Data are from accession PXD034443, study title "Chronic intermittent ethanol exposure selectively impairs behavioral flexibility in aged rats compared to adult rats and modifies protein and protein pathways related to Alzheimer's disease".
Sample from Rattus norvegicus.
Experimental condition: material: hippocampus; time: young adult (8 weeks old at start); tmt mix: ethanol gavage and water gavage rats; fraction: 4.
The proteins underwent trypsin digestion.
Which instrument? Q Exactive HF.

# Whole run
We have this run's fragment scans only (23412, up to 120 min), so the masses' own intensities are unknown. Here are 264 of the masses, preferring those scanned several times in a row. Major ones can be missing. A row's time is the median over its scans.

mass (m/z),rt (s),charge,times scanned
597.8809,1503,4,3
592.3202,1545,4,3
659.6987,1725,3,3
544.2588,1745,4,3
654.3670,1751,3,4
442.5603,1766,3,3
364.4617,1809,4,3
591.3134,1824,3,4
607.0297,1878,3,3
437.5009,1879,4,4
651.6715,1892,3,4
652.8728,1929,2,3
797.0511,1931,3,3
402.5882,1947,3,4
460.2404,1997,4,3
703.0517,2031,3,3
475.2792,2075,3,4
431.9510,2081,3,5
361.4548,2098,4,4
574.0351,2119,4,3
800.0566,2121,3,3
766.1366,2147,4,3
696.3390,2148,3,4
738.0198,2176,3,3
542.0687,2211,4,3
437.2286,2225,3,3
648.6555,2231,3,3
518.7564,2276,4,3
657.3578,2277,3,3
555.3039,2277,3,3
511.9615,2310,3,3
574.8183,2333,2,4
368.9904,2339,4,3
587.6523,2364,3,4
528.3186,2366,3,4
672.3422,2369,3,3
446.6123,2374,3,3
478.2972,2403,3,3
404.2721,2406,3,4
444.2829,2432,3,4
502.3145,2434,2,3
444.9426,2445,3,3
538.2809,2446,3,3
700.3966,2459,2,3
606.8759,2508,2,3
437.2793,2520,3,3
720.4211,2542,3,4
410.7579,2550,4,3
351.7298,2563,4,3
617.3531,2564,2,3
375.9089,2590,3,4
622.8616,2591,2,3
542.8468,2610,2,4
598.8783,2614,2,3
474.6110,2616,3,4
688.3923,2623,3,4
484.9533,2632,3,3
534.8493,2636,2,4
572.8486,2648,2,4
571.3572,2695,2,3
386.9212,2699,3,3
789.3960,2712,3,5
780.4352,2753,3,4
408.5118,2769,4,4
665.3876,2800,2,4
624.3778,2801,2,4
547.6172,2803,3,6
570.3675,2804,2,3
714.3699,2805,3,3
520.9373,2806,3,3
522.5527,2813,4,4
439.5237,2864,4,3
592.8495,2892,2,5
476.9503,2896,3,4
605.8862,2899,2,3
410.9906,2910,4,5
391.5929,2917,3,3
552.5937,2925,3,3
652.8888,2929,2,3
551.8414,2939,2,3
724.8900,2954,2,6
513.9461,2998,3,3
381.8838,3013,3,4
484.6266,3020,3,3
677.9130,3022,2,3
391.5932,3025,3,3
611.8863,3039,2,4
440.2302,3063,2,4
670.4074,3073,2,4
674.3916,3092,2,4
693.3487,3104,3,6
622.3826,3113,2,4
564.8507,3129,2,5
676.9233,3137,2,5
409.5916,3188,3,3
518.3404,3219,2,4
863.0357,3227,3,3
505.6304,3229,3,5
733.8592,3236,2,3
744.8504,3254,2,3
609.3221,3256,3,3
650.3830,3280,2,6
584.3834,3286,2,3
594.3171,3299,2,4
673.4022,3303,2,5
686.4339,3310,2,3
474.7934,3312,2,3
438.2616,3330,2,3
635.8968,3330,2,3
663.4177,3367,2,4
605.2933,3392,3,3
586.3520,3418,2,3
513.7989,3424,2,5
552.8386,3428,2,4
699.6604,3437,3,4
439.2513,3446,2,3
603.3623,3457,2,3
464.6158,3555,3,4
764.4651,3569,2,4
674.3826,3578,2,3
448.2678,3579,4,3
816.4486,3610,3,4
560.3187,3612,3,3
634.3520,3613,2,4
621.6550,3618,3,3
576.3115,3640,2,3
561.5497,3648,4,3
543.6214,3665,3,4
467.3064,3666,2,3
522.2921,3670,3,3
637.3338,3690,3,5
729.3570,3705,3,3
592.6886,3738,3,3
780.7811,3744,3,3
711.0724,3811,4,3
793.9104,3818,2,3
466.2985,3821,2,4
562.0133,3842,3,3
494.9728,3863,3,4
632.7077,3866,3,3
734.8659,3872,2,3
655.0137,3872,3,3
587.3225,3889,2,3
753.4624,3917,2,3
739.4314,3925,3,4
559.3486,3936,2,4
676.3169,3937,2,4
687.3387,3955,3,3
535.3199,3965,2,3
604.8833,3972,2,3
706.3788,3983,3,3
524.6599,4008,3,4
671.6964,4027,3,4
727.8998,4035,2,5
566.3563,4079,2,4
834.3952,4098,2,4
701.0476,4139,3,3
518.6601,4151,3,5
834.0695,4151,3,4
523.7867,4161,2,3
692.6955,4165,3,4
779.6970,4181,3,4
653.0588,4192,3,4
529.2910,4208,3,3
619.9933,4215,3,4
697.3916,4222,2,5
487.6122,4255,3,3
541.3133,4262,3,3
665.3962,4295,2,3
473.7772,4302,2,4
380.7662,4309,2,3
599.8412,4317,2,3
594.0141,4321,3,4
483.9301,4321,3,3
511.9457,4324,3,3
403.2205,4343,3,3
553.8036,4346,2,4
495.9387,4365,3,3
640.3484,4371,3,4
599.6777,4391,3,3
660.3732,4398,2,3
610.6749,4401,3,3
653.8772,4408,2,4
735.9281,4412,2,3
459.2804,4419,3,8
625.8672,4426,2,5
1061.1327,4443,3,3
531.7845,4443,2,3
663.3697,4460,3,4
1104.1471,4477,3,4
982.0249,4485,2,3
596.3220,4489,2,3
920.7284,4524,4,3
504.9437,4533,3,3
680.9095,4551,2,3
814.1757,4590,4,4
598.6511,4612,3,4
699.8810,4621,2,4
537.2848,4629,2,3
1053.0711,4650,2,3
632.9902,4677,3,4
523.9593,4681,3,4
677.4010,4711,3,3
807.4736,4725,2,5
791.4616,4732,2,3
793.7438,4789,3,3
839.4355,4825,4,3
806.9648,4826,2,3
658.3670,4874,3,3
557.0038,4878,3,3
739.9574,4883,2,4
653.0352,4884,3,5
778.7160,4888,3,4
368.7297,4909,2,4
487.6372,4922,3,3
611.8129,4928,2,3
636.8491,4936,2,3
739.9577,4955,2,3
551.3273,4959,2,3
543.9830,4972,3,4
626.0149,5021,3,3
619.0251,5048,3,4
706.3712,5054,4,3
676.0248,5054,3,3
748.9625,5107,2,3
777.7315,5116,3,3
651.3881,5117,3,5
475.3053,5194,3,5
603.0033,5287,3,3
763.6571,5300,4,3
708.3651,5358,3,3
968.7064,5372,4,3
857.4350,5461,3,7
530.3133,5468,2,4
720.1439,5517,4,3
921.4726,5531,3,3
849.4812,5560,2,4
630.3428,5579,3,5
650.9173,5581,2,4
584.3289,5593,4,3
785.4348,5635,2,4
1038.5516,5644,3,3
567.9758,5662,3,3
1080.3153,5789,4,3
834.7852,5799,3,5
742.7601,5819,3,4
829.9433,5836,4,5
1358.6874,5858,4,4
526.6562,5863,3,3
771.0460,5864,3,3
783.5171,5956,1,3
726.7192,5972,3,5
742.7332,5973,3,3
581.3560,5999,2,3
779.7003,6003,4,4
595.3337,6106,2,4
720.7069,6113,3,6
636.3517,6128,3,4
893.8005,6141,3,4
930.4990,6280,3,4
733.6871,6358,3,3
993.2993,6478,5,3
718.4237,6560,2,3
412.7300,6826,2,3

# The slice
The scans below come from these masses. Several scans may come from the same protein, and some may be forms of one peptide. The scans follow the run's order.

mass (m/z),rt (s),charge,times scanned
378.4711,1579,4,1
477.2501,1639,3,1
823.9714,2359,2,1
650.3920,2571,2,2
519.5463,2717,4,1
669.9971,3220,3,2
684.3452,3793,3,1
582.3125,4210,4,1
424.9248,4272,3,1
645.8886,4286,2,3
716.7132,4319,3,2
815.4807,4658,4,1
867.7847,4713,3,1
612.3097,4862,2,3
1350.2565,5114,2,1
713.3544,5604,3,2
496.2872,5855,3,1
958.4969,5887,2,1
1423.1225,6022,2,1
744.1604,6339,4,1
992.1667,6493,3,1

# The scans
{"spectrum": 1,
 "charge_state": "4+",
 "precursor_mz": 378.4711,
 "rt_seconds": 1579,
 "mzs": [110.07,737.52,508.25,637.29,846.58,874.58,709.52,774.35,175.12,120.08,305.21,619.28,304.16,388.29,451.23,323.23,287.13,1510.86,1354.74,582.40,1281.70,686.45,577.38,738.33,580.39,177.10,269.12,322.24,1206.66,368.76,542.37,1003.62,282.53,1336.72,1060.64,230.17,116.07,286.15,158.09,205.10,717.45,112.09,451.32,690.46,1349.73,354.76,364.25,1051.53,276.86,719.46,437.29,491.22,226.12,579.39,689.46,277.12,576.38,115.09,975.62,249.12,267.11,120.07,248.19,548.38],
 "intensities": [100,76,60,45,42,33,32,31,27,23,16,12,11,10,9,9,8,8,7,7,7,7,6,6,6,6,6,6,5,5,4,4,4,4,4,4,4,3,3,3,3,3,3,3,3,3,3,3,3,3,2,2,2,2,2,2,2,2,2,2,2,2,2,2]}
Best candidate: [TMTpro]-K[TMTpro]HEGFER - very high
What each peak is:
110.07,H immonium
112.09,R-NH3 immonium
120.08,F immonium
158.09,y1-NH3
175.12,y1
177.10,internal GF-CO
205.10,internal GF
226.12,y3²⁺
249.12,internal FE-CO
267.11,internal HE
277.12,internal FE
286.15,y2-H2O
287.13,y2-NH3
304.16,y2
305.21,tag ion
451.23,y3
491.22,y4-NH3
508.25,y4
619.28,y5-H2O
637.29,y5
709.52,a1
737.52,b1
774.35,y6
846.58,a2
874.58,b2
975.62,a3
1003.62,b3
1060.64,b4
1510.86,p

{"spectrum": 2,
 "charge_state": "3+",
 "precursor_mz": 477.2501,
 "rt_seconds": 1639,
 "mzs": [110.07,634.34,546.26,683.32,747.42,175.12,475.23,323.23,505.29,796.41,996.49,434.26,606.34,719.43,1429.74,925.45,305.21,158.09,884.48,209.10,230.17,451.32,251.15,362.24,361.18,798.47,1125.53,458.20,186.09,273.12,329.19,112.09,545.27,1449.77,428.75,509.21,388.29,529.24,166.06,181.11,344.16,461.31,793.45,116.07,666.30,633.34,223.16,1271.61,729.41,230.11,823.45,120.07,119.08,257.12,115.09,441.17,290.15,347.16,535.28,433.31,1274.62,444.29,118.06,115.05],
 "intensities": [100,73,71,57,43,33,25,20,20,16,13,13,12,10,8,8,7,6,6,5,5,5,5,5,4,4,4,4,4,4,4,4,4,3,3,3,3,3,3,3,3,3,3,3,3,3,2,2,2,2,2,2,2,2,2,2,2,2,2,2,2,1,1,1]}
Best candidate: [TMTpro]-EAELHANADR - very high
What each peak is:
110.07,H immonium
112.09,R-NH3 immonium
158.09,y1-NH3
175.12,y1
181.11,internal HA-CO
186.09,internal AN
209.10,internal HA
223.16,internal LH-CO
251.15,internal LH
257.12,internal ANA
273.12,y2-NH3
290.15,y2
305.21,tag ion
344.16,y3-NH3
361.18,y3
434.26,b1
458.20,y4-NH3
475.23,y4
505.29,b2
529.24,y5-NH3
535.28,b7²⁺
546.26,y5
606.34,a3
634.34,b3
666.30,y6-NH3
683.32,y6
719.43,a4
729.41,b4-H2O
747.42,b4
796.41,y7
884.48,b5
925.45,y8
996.49,y9
1429.74,p

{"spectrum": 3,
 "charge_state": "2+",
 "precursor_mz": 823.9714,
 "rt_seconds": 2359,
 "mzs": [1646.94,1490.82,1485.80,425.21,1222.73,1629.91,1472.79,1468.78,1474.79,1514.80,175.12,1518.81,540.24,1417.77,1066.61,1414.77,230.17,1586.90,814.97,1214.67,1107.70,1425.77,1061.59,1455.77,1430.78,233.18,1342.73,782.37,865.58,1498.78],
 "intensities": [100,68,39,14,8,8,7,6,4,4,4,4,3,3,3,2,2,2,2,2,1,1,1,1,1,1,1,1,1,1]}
Best candidate: [TMTpro]-QK[TMTpro]LEDSYR - high
What each peak is:
175.12,y1
425.21,y3
540.24,y4
782.37,y6
814.97,p-H2O²⁺
865.58,b2
1107.70,b4
1214.67,y7
1222.73,b5
1646.94,p

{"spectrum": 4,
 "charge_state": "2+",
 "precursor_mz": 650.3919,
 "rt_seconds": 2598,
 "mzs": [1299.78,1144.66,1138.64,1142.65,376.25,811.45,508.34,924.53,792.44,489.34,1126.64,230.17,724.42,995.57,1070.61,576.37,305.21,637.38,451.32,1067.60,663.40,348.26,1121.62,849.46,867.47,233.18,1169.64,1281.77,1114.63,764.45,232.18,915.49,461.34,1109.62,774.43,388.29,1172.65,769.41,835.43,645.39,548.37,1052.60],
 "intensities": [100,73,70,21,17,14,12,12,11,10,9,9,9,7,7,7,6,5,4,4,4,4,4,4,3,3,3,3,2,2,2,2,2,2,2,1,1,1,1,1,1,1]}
Best candidate: [TMTpro]-ALSSEGK[TMTpro] - very high
What each peak is:
305.21,tag ion
348.26,a1
376.25,b1
451.32,y1
461.34,a2
489.34,b2
508.34,y2
548.37,a3
576.37,b3
637.38,y3
645.39,b4-H2O
663.40,b4
724.42,y4
764.45,a5
774.43,b5-H2O
792.44,b5
811.45,y5
849.46,b6
924.53,y6
1299.78,p

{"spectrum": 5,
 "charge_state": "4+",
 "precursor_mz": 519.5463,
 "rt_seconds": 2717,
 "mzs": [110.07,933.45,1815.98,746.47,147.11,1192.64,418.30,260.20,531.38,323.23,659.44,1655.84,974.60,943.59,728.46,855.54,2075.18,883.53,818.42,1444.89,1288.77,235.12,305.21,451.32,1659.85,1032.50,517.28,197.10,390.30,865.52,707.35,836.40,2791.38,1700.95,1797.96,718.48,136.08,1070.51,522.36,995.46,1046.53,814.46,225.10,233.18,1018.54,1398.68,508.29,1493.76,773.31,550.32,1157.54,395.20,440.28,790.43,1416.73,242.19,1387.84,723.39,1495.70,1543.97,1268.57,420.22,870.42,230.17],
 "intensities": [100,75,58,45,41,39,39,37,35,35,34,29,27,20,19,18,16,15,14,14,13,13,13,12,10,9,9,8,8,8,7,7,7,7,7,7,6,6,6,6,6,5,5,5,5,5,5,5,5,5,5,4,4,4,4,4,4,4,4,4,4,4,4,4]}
Best candidate: [TMTpro]-LIQSHPESAEDLK[TMTpro] - very high
What each peak is:
110.07,H immonium
305.21,tag ion
390.30,a1
418.30,b1
451.32,y1
531.38,b2
659.44,b3
718.48,a4
728.46,b4-H2O
746.47,b4
855.54,a5
865.52,b5-H2O
883.53,b5
1192.64,y8
1416.73,y10
1493.76,b11-H2O
2075.18,p

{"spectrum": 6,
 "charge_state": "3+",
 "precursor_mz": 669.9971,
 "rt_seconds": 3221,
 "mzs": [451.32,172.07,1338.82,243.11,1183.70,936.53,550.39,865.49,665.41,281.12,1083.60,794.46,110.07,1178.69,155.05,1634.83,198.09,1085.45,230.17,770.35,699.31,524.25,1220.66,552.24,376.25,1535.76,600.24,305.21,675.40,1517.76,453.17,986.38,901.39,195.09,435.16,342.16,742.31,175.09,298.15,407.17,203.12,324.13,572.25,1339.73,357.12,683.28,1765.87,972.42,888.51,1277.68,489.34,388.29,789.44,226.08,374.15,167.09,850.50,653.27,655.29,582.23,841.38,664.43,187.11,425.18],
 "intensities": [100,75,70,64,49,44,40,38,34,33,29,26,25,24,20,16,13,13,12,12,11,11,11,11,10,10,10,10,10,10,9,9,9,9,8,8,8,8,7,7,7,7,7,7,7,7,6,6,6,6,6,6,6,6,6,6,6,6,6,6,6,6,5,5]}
Best candidate: GNAMVEEGHFAAEDVK[TMTpro] - very high
What each peak is:
110.07,H immonium
155.05,b2-NH3
167.09,internal GH-CO
172.07,b2
195.09,internal GH
226.08,b3-NH3
243.11,b3
305.21,tag ion
324.13,internal EGH
342.16,internal GHF
357.12,b4-NH3
374.15,b4
451.32,y1
453.17,internal EEGH
550.39,y2
572.25,b11²⁺
665.41,y3
794.46,y4
865.49,y5
936.53,y6
1083.60,y7
1220.66,y8
1277.68,y9
1517.76,y11-H2O
1535.76,y11
1634.83,y12
1765.87,y13

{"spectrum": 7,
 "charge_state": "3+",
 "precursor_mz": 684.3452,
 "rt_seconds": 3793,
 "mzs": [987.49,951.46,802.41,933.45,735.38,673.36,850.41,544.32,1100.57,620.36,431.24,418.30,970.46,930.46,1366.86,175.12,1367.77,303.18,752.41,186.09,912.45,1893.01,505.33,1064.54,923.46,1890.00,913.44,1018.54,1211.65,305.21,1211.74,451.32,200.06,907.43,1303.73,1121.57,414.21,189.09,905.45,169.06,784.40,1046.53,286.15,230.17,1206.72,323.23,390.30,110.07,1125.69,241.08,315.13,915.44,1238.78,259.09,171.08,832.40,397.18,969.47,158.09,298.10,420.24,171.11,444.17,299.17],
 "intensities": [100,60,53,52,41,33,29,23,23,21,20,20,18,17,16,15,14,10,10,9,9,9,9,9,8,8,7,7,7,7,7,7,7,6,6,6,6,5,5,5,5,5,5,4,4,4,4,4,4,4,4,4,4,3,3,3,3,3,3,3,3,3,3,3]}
Best candidate: [TMTpro]-LSDDN[Deamidated]TIGQEEIQQR - very high
What each peak is:
158.09,y1-NH3
171.11,internal IG
175.12,y1
186.09,internal GQ
241.08,internal EE-H2O
259.09,internal EE
286.15,y2-NH3
299.17,internal IGQ
303.18,y2
305.21,tag ion
315.13,internal GQE
390.30,a1
414.21,y3-NH3
418.30,b1
431.24,y3
444.17,internal GQEE
505.33,b2
544.32,y4
620.36,b3
673.36,y5
735.38,b4
784.40,y6-H2O
802.41,y6
832.40,b5-H2O
850.41,b5
912.45,y7-H2O
913.44,y7-NH3
923.46,a6
930.46,y7
933.45,b6-H2O
951.46,b6
969.47,y8-H2O
970.46,y8-NH3
987.49,y8
1046.53,b7-H2O
1064.54,b7
1100.57,y9
1121.57,b8

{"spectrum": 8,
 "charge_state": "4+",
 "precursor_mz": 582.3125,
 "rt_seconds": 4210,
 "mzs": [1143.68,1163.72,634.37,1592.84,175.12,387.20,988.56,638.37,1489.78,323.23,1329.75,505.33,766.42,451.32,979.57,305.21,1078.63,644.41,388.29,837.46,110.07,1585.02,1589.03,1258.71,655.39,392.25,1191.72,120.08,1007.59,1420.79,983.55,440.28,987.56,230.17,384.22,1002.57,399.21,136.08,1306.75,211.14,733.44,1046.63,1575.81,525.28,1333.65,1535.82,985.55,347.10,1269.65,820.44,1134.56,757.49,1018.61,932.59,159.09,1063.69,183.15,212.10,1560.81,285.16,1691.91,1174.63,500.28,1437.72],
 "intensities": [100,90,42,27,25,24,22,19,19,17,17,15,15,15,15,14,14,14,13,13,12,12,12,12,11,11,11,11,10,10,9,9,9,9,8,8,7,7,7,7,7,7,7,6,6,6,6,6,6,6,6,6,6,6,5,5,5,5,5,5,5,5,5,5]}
Best candidate: LPLWQQAC[Carbamidomethyl]ADPNK[TMTpro]IPDR - very high
What each peak is:
159.09,W immonium
175.12,y1
183.15,a2
211.14,b2
305.21,tag ion
347.10,internal C[Carbamidomethyl]AD
387.20,y3
500.28,y4
525.28,internal PLWQ
638.37,b5
644.41,internal PNK[TMTpro]
757.49,internal PNK[TMTpro]I
766.42,b6
820.44,b7-NH3
837.46,b7
932.59,y5
1046.63,y6
1143.68,y7
1258.71,y8
1329.75,y9
1489.78,y10
1560.81,y11

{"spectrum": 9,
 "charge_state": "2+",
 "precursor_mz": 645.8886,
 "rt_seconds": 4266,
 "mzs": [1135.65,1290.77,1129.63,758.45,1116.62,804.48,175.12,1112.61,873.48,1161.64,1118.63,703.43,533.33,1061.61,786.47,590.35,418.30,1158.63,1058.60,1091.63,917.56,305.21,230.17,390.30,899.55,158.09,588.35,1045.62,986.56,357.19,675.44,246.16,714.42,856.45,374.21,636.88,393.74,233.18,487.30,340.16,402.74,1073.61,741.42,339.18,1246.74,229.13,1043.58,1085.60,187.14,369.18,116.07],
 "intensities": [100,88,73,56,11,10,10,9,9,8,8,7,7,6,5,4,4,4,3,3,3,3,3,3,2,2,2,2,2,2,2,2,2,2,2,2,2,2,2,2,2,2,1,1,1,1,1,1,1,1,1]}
Best candidate: [TMTpro]-IDGITIQAR - very high
What each peak is:
158.09,y1-NH3
175.12,y1
229.13,y2-NH3
246.16,y2
305.21,tag ion
357.19,y3-NH3
374.21,y3
390.30,a1
418.30,b1
487.30,y4
533.33,b2
588.35,y5
590.35,b3
636.88,p-H2O²⁺
675.44,a4
703.43,b4
741.42,y7-NH3
758.45,y7
786.47,b5-H2O
804.48,b5
856.45,y8-NH3
873.48,y8
899.55,b6-H2O
917.56,b6
1045.62,b7
1290.77,p

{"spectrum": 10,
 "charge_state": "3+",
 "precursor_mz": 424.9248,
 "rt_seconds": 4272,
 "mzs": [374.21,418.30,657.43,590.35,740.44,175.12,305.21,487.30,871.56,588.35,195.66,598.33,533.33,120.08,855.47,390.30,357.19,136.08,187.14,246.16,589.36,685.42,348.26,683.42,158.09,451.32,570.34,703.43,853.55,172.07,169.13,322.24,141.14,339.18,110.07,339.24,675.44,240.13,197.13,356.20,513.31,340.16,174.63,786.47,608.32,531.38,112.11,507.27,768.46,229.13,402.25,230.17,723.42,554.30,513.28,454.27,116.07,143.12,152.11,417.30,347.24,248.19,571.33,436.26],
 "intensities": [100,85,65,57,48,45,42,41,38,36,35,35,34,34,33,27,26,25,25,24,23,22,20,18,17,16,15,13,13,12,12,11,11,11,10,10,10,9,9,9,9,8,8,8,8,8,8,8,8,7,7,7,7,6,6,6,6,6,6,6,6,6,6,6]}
Relative to scan 9, the neutral mass is about 18.01 Da lighter. Recurring here: that scan's b1, b2, b3, b4, y1, y2, y3 and y4. Shifted by that mass: that scan's b5 to 786.47, y5 to 570.34, y7 to 740.44, y8 to 855.47.
Best candidate: [TMTpro]-IDGIT[Dehydrated]IQAR - moderate
What each peak is:
158.09,y1-NH3
169.13,internal IT[Dehydrated]-CO
175.12,y1
197.13,internal IT[Dehydrated]
229.13,y2-NH3
246.16,y2
305.21,tag ion
356.20,y3-H2O
357.19,y3-NH3
374.21,y3
390.30,a1
418.30,b1
487.30,y4
533.33,b2
570.34,y5
590.35,b3
675.44,a4
683.42,y6
685.42,b4-H2O
703.43,b4
723.42,y7-NH3
740.44,y7
768.46,b5-H2O
786.47,b5
855.47,y8

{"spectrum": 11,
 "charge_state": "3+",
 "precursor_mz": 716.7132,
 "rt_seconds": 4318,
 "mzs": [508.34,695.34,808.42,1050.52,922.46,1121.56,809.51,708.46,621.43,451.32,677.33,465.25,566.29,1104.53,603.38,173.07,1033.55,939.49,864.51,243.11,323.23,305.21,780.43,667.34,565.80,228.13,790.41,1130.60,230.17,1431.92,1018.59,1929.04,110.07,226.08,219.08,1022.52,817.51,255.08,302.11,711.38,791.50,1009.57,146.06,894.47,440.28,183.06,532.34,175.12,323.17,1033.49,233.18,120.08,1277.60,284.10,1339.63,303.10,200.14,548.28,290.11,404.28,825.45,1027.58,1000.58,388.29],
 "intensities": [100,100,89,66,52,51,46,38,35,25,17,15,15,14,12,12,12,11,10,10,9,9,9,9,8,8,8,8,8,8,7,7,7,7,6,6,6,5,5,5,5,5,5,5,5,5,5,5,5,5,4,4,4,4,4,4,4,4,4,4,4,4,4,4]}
Best candidate: [TMTpro]-C[Carbamidomethyl]TELNQAW[Dioxidation]TSLGK[TMTpro] - high
What each peak is:
200.14,internal LN-CO
228.13,internal LN
243.11,internal NQ
290.11,internal AW[Dioxidation]
305.21,tag ion
451.32,y1
465.25,b1
508.34,y2
548.28,b2-H2O
566.29,b2
621.43,y3
667.34,a3
677.33,b3-H2O
695.34,b3
708.46,y4
780.43,a4
790.41,b4-H2O
791.50,y5-H2O
808.42,b4
809.51,y5
894.47,a5
922.46,b5
1009.57,y6-H2O
1022.52,a6
1027.58,y6
1033.49,b6-NH3
1050.52,b6
1104.53,b7-NH3
1121.56,b7
1339.63,b8

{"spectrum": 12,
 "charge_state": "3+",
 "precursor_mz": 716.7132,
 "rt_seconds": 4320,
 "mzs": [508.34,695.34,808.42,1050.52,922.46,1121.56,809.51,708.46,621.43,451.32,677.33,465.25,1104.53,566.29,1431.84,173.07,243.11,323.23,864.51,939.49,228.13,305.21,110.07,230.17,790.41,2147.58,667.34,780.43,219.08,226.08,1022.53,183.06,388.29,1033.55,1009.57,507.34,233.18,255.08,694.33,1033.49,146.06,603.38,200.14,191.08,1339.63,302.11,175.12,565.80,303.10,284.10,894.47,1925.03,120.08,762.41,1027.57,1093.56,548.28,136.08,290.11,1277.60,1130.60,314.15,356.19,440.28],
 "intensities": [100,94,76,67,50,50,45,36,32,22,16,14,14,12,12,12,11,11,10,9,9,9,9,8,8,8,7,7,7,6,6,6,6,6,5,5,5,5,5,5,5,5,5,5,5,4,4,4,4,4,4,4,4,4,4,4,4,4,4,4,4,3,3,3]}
Same precursor as scan 11 and at about the same time. Recurring here: scan 11's b7, b8, y1, y2, y3, y4, y5 and y6.
Best candidate: [TMTpro]-C[Carbamidomethyl]TELNQAW[Dioxidation]TSLGK[TMTpro] - high
What each peak is:
200.14,internal LN-CO
228.13,internal LN
243.11,internal NQ
290.11,internal AW[Dioxidation]
305.21,tag ion
314.15,internal NQA
356.19,internal LNQ
451.32,y1
465.25,b1
508.34,y2
548.28,b2-H2O
566.29,b2
621.43,y3
667.34,a3
677.33,b3-H2O
695.34,b3
708.46,y4
780.43,a4
790.41,b4-H2O
808.42,b4
809.51,y5
894.47,a5
922.46,b5
1009.57,y6-H2O
1022.53,a6
1027.57,y6
1033.49,b6-NH3
1050.52,b6
1093.56,a7
1104.53,b7-NH3
1121.56,b7
1339.63,b8

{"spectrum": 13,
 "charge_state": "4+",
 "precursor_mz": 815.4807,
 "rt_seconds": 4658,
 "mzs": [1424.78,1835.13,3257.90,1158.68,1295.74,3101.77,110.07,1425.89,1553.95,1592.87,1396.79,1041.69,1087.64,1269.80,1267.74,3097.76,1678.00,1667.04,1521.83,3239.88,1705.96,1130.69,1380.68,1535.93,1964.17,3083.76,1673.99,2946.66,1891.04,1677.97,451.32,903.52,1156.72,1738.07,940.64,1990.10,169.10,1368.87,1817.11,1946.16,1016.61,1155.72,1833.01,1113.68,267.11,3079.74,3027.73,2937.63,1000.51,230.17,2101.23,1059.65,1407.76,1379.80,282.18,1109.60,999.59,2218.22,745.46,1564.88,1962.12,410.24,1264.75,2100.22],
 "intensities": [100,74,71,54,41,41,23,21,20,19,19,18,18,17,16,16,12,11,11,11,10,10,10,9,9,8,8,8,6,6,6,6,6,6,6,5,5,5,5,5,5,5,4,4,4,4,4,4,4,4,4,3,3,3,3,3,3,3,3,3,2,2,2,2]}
Best candidate: [TMTpro]-RLEAELAAHEPAIQGVLDTGK[TMTpro]K[TMTpro] - very high
What each peak is:
110.07,H immonium
169.10,internal PA
267.11,internal HE
282.18,internal PAI
410.24,internal PAIQ
451.32,y1
903.52,b5
940.64,y3
1016.61,b6
1041.69,y4
1059.65,a7
1087.64,b7
1109.60,b18²⁺
1130.69,a8
1156.72,y5
1158.68,b8
1267.74,a9
1269.80,y6
1295.74,b9
1368.87,y7
1396.79,a10
1407.76,b10-NH3
1424.78,b10
1425.89,y8
1521.83,b11
1535.93,y9-H2O
1553.95,y9
1564.88,a12
1592.87,b12
1667.04,y10
1677.97,a13
1705.96,b13
1738.07,y11
1817.11,y12-H2O
1835.13,y12
1891.04,b15
1946.16,y13-H2O
1962.12,a16
1964.17,y13
1990.10,b16
2101.23,y14
2218.22,b18

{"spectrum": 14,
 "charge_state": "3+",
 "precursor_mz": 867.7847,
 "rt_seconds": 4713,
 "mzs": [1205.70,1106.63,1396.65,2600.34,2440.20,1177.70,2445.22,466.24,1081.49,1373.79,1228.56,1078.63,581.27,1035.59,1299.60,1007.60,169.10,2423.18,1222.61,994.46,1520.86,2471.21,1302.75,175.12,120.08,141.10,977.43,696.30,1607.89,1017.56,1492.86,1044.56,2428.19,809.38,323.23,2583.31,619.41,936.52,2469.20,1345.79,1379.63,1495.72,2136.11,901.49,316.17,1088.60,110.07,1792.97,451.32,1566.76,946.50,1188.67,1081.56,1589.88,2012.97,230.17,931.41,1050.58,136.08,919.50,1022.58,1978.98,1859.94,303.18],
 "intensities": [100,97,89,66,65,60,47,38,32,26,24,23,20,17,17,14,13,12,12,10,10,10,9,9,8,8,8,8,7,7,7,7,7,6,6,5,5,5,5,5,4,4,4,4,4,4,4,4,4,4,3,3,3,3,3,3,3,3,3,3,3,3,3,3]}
Best candidate: [TMTpro]-QRPYSVAVPAFSQGLDDYGAR - very high
What each peak is:
120.08,F immonium
136.08,Y immonium
141.10,internal PA-CO
169.10,internal PA
175.12,y1
303.18,y3
316.17,internal PAF
466.24,y4
581.27,y5
696.30,y6
809.38,y7
919.50,b5-NH3
936.52,b5
977.43,y9-NH3
994.46,y9
1007.60,a6
1035.59,b6
1078.63,a7
1081.49,y10
1106.63,b7
1177.70,a8
1188.67,b8-NH3
1205.70,b8
1228.56,y11
1299.60,y12
1302.75,b9
1345.79,a10
1373.79,b10
1379.63,y13-NH3
1396.65,y13
1492.86,a11
1495.72,y14
1520.86,b11
1566.76,y15
1589.88,b12-H2O
1607.89,b12
1792.97,b14
2012.97,y19
2136.11,b17

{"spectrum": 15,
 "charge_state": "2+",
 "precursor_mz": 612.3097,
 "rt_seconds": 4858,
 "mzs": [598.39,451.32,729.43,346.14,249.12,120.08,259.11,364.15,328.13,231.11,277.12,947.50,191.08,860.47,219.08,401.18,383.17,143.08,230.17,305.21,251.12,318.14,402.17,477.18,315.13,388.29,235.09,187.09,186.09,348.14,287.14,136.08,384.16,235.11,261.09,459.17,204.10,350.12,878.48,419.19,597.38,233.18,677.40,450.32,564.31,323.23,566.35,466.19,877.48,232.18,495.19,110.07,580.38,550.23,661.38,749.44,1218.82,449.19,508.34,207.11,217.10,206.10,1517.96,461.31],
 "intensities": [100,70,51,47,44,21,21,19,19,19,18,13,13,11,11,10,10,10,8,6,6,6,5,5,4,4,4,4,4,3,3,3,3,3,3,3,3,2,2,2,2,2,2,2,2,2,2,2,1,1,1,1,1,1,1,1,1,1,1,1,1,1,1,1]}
Best candidate: EFSMMFK[TMTpro] - very high
What each peak is:
120.08,F immonium
191.08,internal SM-CO
207.11,internal FS-CO
217.10,internal FS-H2O
219.08,internal SM
235.11,internal FS
249.12,a2
259.11,b2-H2O
277.12,b2
305.21,tag ion
346.14,b3-H2O
350.12,internal SMM
364.15,b3
451.32,y1
477.18,b4-H2O
495.19,b4
580.38,y2-H2O
598.39,y2
729.43,y3
860.47,y4
947.50,y5

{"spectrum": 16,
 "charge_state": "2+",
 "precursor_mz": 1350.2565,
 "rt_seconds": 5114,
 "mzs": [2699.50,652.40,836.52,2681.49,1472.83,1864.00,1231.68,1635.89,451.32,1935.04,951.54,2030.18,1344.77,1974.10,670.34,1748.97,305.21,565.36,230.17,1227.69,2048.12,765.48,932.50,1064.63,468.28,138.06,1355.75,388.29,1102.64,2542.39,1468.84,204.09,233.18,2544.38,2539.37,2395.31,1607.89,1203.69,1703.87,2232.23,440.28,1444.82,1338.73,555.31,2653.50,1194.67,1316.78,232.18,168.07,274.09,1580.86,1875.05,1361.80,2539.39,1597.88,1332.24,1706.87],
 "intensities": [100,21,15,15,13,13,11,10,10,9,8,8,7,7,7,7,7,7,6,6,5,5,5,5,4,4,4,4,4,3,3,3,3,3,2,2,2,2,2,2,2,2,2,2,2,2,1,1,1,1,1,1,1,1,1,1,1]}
Best candidate: [TMTpro]-YSDK[TMTpro]ELQYIDAISNK[TMTpro] - very high
What each peak is:
305.21,tag ion
440.28,a1
451.32,y1
468.28,b1
555.31,b2
565.36,y2
652.40,y3
670.34,b3
765.48,y4
836.52,y5
932.50,b10²⁺
951.54,y6
1064.63,y7
1102.64,b4
1203.69,a5
1227.69,y8
1231.68,b5
1316.78,a6
1338.73,y9-NH3
1344.77,b6
1355.75,y9
1444.82,a7
1468.84,y10
1472.83,b7
1580.86,y11-NH3
1597.88,y11
1607.89,a8
1635.89,b8
1748.97,b9
1864.00,b10
1935.04,b11
2030.18,y12
2048.12,b12
2232.23,y14
2699.50,p

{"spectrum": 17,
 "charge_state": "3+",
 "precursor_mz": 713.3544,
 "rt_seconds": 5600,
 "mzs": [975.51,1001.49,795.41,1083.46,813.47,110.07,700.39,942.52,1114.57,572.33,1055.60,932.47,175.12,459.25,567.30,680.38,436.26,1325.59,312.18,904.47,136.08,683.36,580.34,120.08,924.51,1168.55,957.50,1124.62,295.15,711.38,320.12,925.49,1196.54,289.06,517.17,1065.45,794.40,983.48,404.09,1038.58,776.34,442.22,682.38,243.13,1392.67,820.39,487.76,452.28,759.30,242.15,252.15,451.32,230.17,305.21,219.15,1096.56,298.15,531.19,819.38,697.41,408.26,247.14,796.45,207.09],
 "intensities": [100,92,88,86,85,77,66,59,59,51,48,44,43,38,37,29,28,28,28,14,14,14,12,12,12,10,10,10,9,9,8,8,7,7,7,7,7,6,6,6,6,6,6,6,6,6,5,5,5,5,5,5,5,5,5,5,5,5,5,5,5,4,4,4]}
Best candidate: [TMTpro]-MMLDHC[Trioxidation]LELQLFHR - high
What each peak is:
110.07,H immonium
120.08,F immonium
175.12,y1
242.15,internal LQ
243.13,internal LE
289.06,internal HC[Trioxidation]
295.15,y2-NH3
305.21,tag ion
312.18,y2
404.09,internal DHC[Trioxidation]
408.26,a1
436.26,b1
442.22,y3-NH3
459.25,y3
517.17,internal LDHC[Trioxidation]
531.19,internal HC[Trioxidation]LE
567.30,b2
572.33,y4
680.38,b3
683.36,y5-NH3
700.39,y5
795.41,b4
796.45,y6-NH3
813.47,y6
904.47,a5
924.51,y7-H2O
925.49,y7-NH3
932.47,b5
942.52,y7
1038.58,y8-NH3
1055.60,y8
1065.45,b6-H2O
1083.46,b6
1168.55,a7
1196.54,b7
1325.59,b8

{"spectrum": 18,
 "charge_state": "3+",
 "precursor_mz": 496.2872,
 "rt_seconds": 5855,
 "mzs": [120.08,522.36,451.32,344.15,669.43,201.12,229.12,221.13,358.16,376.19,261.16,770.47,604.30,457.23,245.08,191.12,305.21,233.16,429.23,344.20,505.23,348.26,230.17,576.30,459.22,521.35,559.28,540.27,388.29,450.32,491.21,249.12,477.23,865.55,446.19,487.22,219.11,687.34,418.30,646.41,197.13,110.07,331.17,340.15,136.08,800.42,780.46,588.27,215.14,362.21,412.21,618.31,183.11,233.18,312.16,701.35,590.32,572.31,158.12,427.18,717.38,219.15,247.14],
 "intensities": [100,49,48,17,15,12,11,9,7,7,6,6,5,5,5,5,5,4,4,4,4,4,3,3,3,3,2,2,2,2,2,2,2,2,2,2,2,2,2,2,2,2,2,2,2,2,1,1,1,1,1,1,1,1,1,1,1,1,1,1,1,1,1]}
Best candidate: VEDLFLTFAK[TMTpro] - very high
What each peak is:
120.08,F immonium
191.12,internal FA-CO
197.13,internal LT-H2O
201.12,a2
215.14,internal LT
219.11,internal FA
221.13,internal TF-CO
229.12,b2
233.16,internal LF-CO
245.08,internal ED
249.12,internal TF
261.16,internal LF
305.21,tag ion
340.15,internal EDL-H2O
344.15,b3
344.20,internal FLT-H2O
358.16,internal EDL
362.21,internal FLT
376.19,internal DLF
429.23,a4
451.32,y1
457.23,b4
505.23,internal EDLF
522.36,y2
576.30,a5
604.30,b5
669.43,y3
717.38,b6
770.47,y4
800.42,b7-H2O
865.55,y5-H2O

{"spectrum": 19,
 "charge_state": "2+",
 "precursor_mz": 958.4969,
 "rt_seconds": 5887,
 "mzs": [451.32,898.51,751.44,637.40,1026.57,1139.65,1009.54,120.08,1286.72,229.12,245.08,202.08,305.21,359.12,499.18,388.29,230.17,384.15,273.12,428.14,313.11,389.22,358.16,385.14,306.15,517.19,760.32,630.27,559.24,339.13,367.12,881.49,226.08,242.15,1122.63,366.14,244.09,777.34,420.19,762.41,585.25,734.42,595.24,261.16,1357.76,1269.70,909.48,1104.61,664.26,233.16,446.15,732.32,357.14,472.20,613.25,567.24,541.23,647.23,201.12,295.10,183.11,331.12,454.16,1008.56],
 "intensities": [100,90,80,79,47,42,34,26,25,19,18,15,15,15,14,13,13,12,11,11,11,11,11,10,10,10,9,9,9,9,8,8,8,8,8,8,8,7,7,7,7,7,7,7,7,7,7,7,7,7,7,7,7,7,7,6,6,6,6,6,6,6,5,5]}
Best candidate: LDENSAFLQFNWK[TMTpro] - very high
What each peak is:
120.08,F immonium
201.12,a2
202.08,internal NS
226.08,internal EN-H2O
229.12,b2
233.16,internal FL-CO
242.15,internal LQ
244.09,internal EN
245.08,internal DE
261.16,internal FL
273.12,internal NSA
305.21,tag ion
306.15,internal SAF
313.11,internal ENS-H2O
331.12,internal ENS
358.16,b3
359.12,internal DEN
389.22,internal FLQ
420.19,internal NSAF
446.15,internal DENS
451.32,y1
472.20,b4
541.23,b5-H2O
559.24,b5
613.25,b6-NH3
630.27,b6
637.40,y2
734.42,y3-NH3
751.44,y3
760.32,b7-NH3
777.34,b7
881.49,y4-NH3
898.51,y4
1009.54,y5-NH3
1026.57,y5
1122.63,y6-NH3
1139.65,y6
1269.70,y7-NH3
1286.72,y7
1357.76,y8

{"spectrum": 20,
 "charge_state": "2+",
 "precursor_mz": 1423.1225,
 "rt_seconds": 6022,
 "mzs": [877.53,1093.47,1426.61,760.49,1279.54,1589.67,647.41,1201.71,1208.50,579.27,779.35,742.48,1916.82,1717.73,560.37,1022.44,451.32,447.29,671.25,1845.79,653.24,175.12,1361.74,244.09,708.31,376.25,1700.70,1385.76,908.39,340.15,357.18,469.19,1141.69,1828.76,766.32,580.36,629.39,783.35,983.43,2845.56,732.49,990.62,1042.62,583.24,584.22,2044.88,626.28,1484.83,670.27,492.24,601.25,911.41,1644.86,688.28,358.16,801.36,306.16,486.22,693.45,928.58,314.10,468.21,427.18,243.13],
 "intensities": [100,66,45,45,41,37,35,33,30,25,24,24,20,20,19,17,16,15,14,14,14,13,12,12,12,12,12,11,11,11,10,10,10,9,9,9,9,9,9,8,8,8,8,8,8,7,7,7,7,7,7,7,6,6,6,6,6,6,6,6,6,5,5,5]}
Best candidate: QDLEDSLQAQQYFADANEAESWMR - very high
What each peak is:
175.12,y1
243.13,internal LE
244.09,b2
306.16,y2
340.15,b3-NH3
357.18,b3
358.16,internal DLE
468.21,b4-H2O
469.19,b4-NH3
486.22,b4
492.24,y3
579.27,y4
583.24,b5-H2O
584.22,b5-NH3
601.25,b5
670.27,b6-H2O
671.25,b6-NH3
688.28,b6
708.31,y5
779.35,y6
783.35,b7-H2O
801.36,b7
908.39,y7
911.41,b8-H2O
983.43,b9-NH3
1022.44,y8
1093.47,y9
1208.50,y10
1279.54,y11
1426.61,y12
1589.67,y13
1700.70,y14-NH3
1717.73,y14
1828.76,y15-NH3
1845.79,y15
1916.82,y16
2044.88,y17

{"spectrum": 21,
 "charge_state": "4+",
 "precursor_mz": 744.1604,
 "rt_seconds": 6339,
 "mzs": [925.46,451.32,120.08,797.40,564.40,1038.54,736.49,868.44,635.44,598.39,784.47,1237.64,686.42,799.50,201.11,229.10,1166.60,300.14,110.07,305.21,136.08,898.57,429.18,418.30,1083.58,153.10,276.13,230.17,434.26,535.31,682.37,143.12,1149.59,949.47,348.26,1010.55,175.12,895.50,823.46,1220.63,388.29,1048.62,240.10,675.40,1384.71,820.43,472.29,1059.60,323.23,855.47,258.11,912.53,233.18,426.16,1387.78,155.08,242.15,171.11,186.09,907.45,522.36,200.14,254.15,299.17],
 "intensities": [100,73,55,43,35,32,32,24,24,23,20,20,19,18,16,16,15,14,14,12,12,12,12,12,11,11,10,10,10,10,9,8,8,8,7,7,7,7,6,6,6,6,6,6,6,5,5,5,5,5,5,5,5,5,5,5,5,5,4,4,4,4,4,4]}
Best candidate: [TMTpro]-ETFDAGLQAFQQEGIANITALK[TMTpro] - very high
What each peak is:
120.08,F immonium
143.12,internal GL-CO
171.11,internal GL
186.09,internal AN
240.10,internal QE-H2O
242.15,internal LQ
258.11,internal QE
276.13,internal FQ
299.17,internal GLQ
305.21,tag ion
434.26,b1
451.32,y1
535.31,b2
564.40,y2
635.44,y3
682.37,b3
736.49,y4
797.40,b4
868.44,b5
907.45,b6-H2O
925.46,b6
1010.55,a7
1038.54,b7
1166.60,b8
1237.64,b9
1384.71,b10

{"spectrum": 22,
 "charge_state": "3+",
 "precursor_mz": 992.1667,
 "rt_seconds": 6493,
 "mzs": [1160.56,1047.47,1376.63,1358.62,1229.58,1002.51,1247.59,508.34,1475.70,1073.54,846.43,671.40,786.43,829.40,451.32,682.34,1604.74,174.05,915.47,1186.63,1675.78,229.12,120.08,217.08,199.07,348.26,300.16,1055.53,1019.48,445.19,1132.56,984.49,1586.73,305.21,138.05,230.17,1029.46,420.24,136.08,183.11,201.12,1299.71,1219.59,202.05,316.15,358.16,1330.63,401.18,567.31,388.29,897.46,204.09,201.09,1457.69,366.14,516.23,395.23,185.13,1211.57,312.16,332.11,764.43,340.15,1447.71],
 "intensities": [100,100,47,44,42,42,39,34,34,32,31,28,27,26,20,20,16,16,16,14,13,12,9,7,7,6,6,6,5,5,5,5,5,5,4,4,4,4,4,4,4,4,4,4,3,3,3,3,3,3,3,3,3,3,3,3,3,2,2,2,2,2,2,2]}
Best candidate: [TMTpro]-DFDFW[Dioxidation]LSEVEALLASEDYGK[TMTpro] - high
What each peak is:
120.08,F immonium
136.08,Y immonium
183.11,internal LS-H2O
185.13,internal AL
199.07,internal SE-H2O
201.09,internal EA
201.12,internal LS
217.08,internal SE
229.12,internal EV
300.16,internal VEA
305.21,tag ion
316.15,internal SEV
332.11,internal SED
340.15,internal EVE-H2O
358.16,internal EVE
366.14,internal FW[Dioxidation]
420.24,b1
445.19,internal SEVE
451.32,y1
508.34,y2
567.31,b2
671.40,y3
682.34,b3
786.43,y4
829.40,b4
897.46,y5-H2O
915.47,y5
984.49,y6-H2O
1002.51,y6
1019.48,a5
1029.46,b5-H2O
1047.47,b5
1055.53,y7-H2O
1073.54,y7
1132.56,a6
1160.56,b6
1186.63,y8
1219.59,a7
1229.58,b7-H2O
1247.59,b7
1299.71,y9
1358.62,b8-H2O
1376.63,b8
1447.71,a9
1457.69,b9-H2O
1475.70,b9
1586.73,b10-H2O
1604.74,b10
1675.78,b11

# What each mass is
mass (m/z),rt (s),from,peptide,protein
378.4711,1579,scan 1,[TMTpro]-K[TMTpro]HEGFER,Sptan1
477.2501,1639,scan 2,[TMTpro]-EAELHANADR,Sptan1
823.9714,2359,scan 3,[TMTpro]-QK[TMTpro]LEDSYR,Sptan1
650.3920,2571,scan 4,[TMTpro]-ALSSEGK[TMTpro],Sptan1
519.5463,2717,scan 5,[TMTpro]-LIQSHPESAEDLK[TMTpro],Sptan1
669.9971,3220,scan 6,GNAMVEEGHFAAEDVK[TMTpro],Sptan1
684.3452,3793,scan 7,[TMTpro]-LSDDN[Deamidated]TIGQEEIQQR,Sptan1
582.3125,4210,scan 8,LPLWQQAC[Carbamidomethyl]ADPNK[TMTpro]IPDR,Baiap2
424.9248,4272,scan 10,[TMTpro]-IDGIT[Dehydrated]IQAR (uncertain),"Sptan1, if the peptide is right"
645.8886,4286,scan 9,[TMTpro]-IDGITIQAR,Sptan1
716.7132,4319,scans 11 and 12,[TMTpro]-C[Carbamidomethyl]TELNQAW[Dioxidation]TSLGK[TMTpro],Sptan1
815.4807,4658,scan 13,[TMTpro]-RLEAELAAHEPAIQGVLDTGK[TMTpro]K[TMTpro],Sptan1
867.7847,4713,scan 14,[TMTpro]-QRPYSVAVPAFSQGLDDYGAR,Baiap2
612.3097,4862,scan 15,EFSMMFK[TMTpro],Sptan1
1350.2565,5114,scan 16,[TMTpro]-YSDK[TMTpro]ELQYIDAISNK[TMTpro],Baiap2
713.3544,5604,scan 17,[TMTpro]-MMLDHC[Trioxidation]LELQLFHR,Sptan1
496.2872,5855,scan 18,VEDLFLTFAK[TMTpro],Sptan1
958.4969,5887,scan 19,LDENSAFLQFNWK[TMTpro],Sptan1
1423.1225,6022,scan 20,QDLEDSLQAQQYFADANEAESWMR,Sptan1
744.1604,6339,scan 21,[TMTpro]-ETFDAGLQAFQQEGIANITALK[TMTpro],Sptan1
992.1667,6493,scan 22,[TMTpro]-DFDFW[Dioxidation]LSEVEALLASEDYGK[TMTpro],Sptan1

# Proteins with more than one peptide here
- Scans 1, 2, 3, 4, 5, 6, 7, 9, 11, 12, 13, 15, 17, 18, 19, 20, 21 and 22: 17 peptides of Spectrin alpha chain, non-erythrocytic 1 (Sptan1, P16086). These scans cover residues 38-45, 734-742, 847-862, 884-907, 1274-1280, 1299-1311, 1314-1326, 1439-1452, 1596-1605, 1669-1688, 1808-1844, 1972-1984, 2019-2040, 2089-2098, 2327-2333 and 2415-2421 of its 2472 residues. Scan 10 may belong here too.
- Scans 8, 14 and 16: 3 peptides of BAR/IMD domain-containing adapter protein 2 (Baiap2, Q6GMN2). These scans cover residues 157-171, 223-239 and 489-509 of its 535 residues.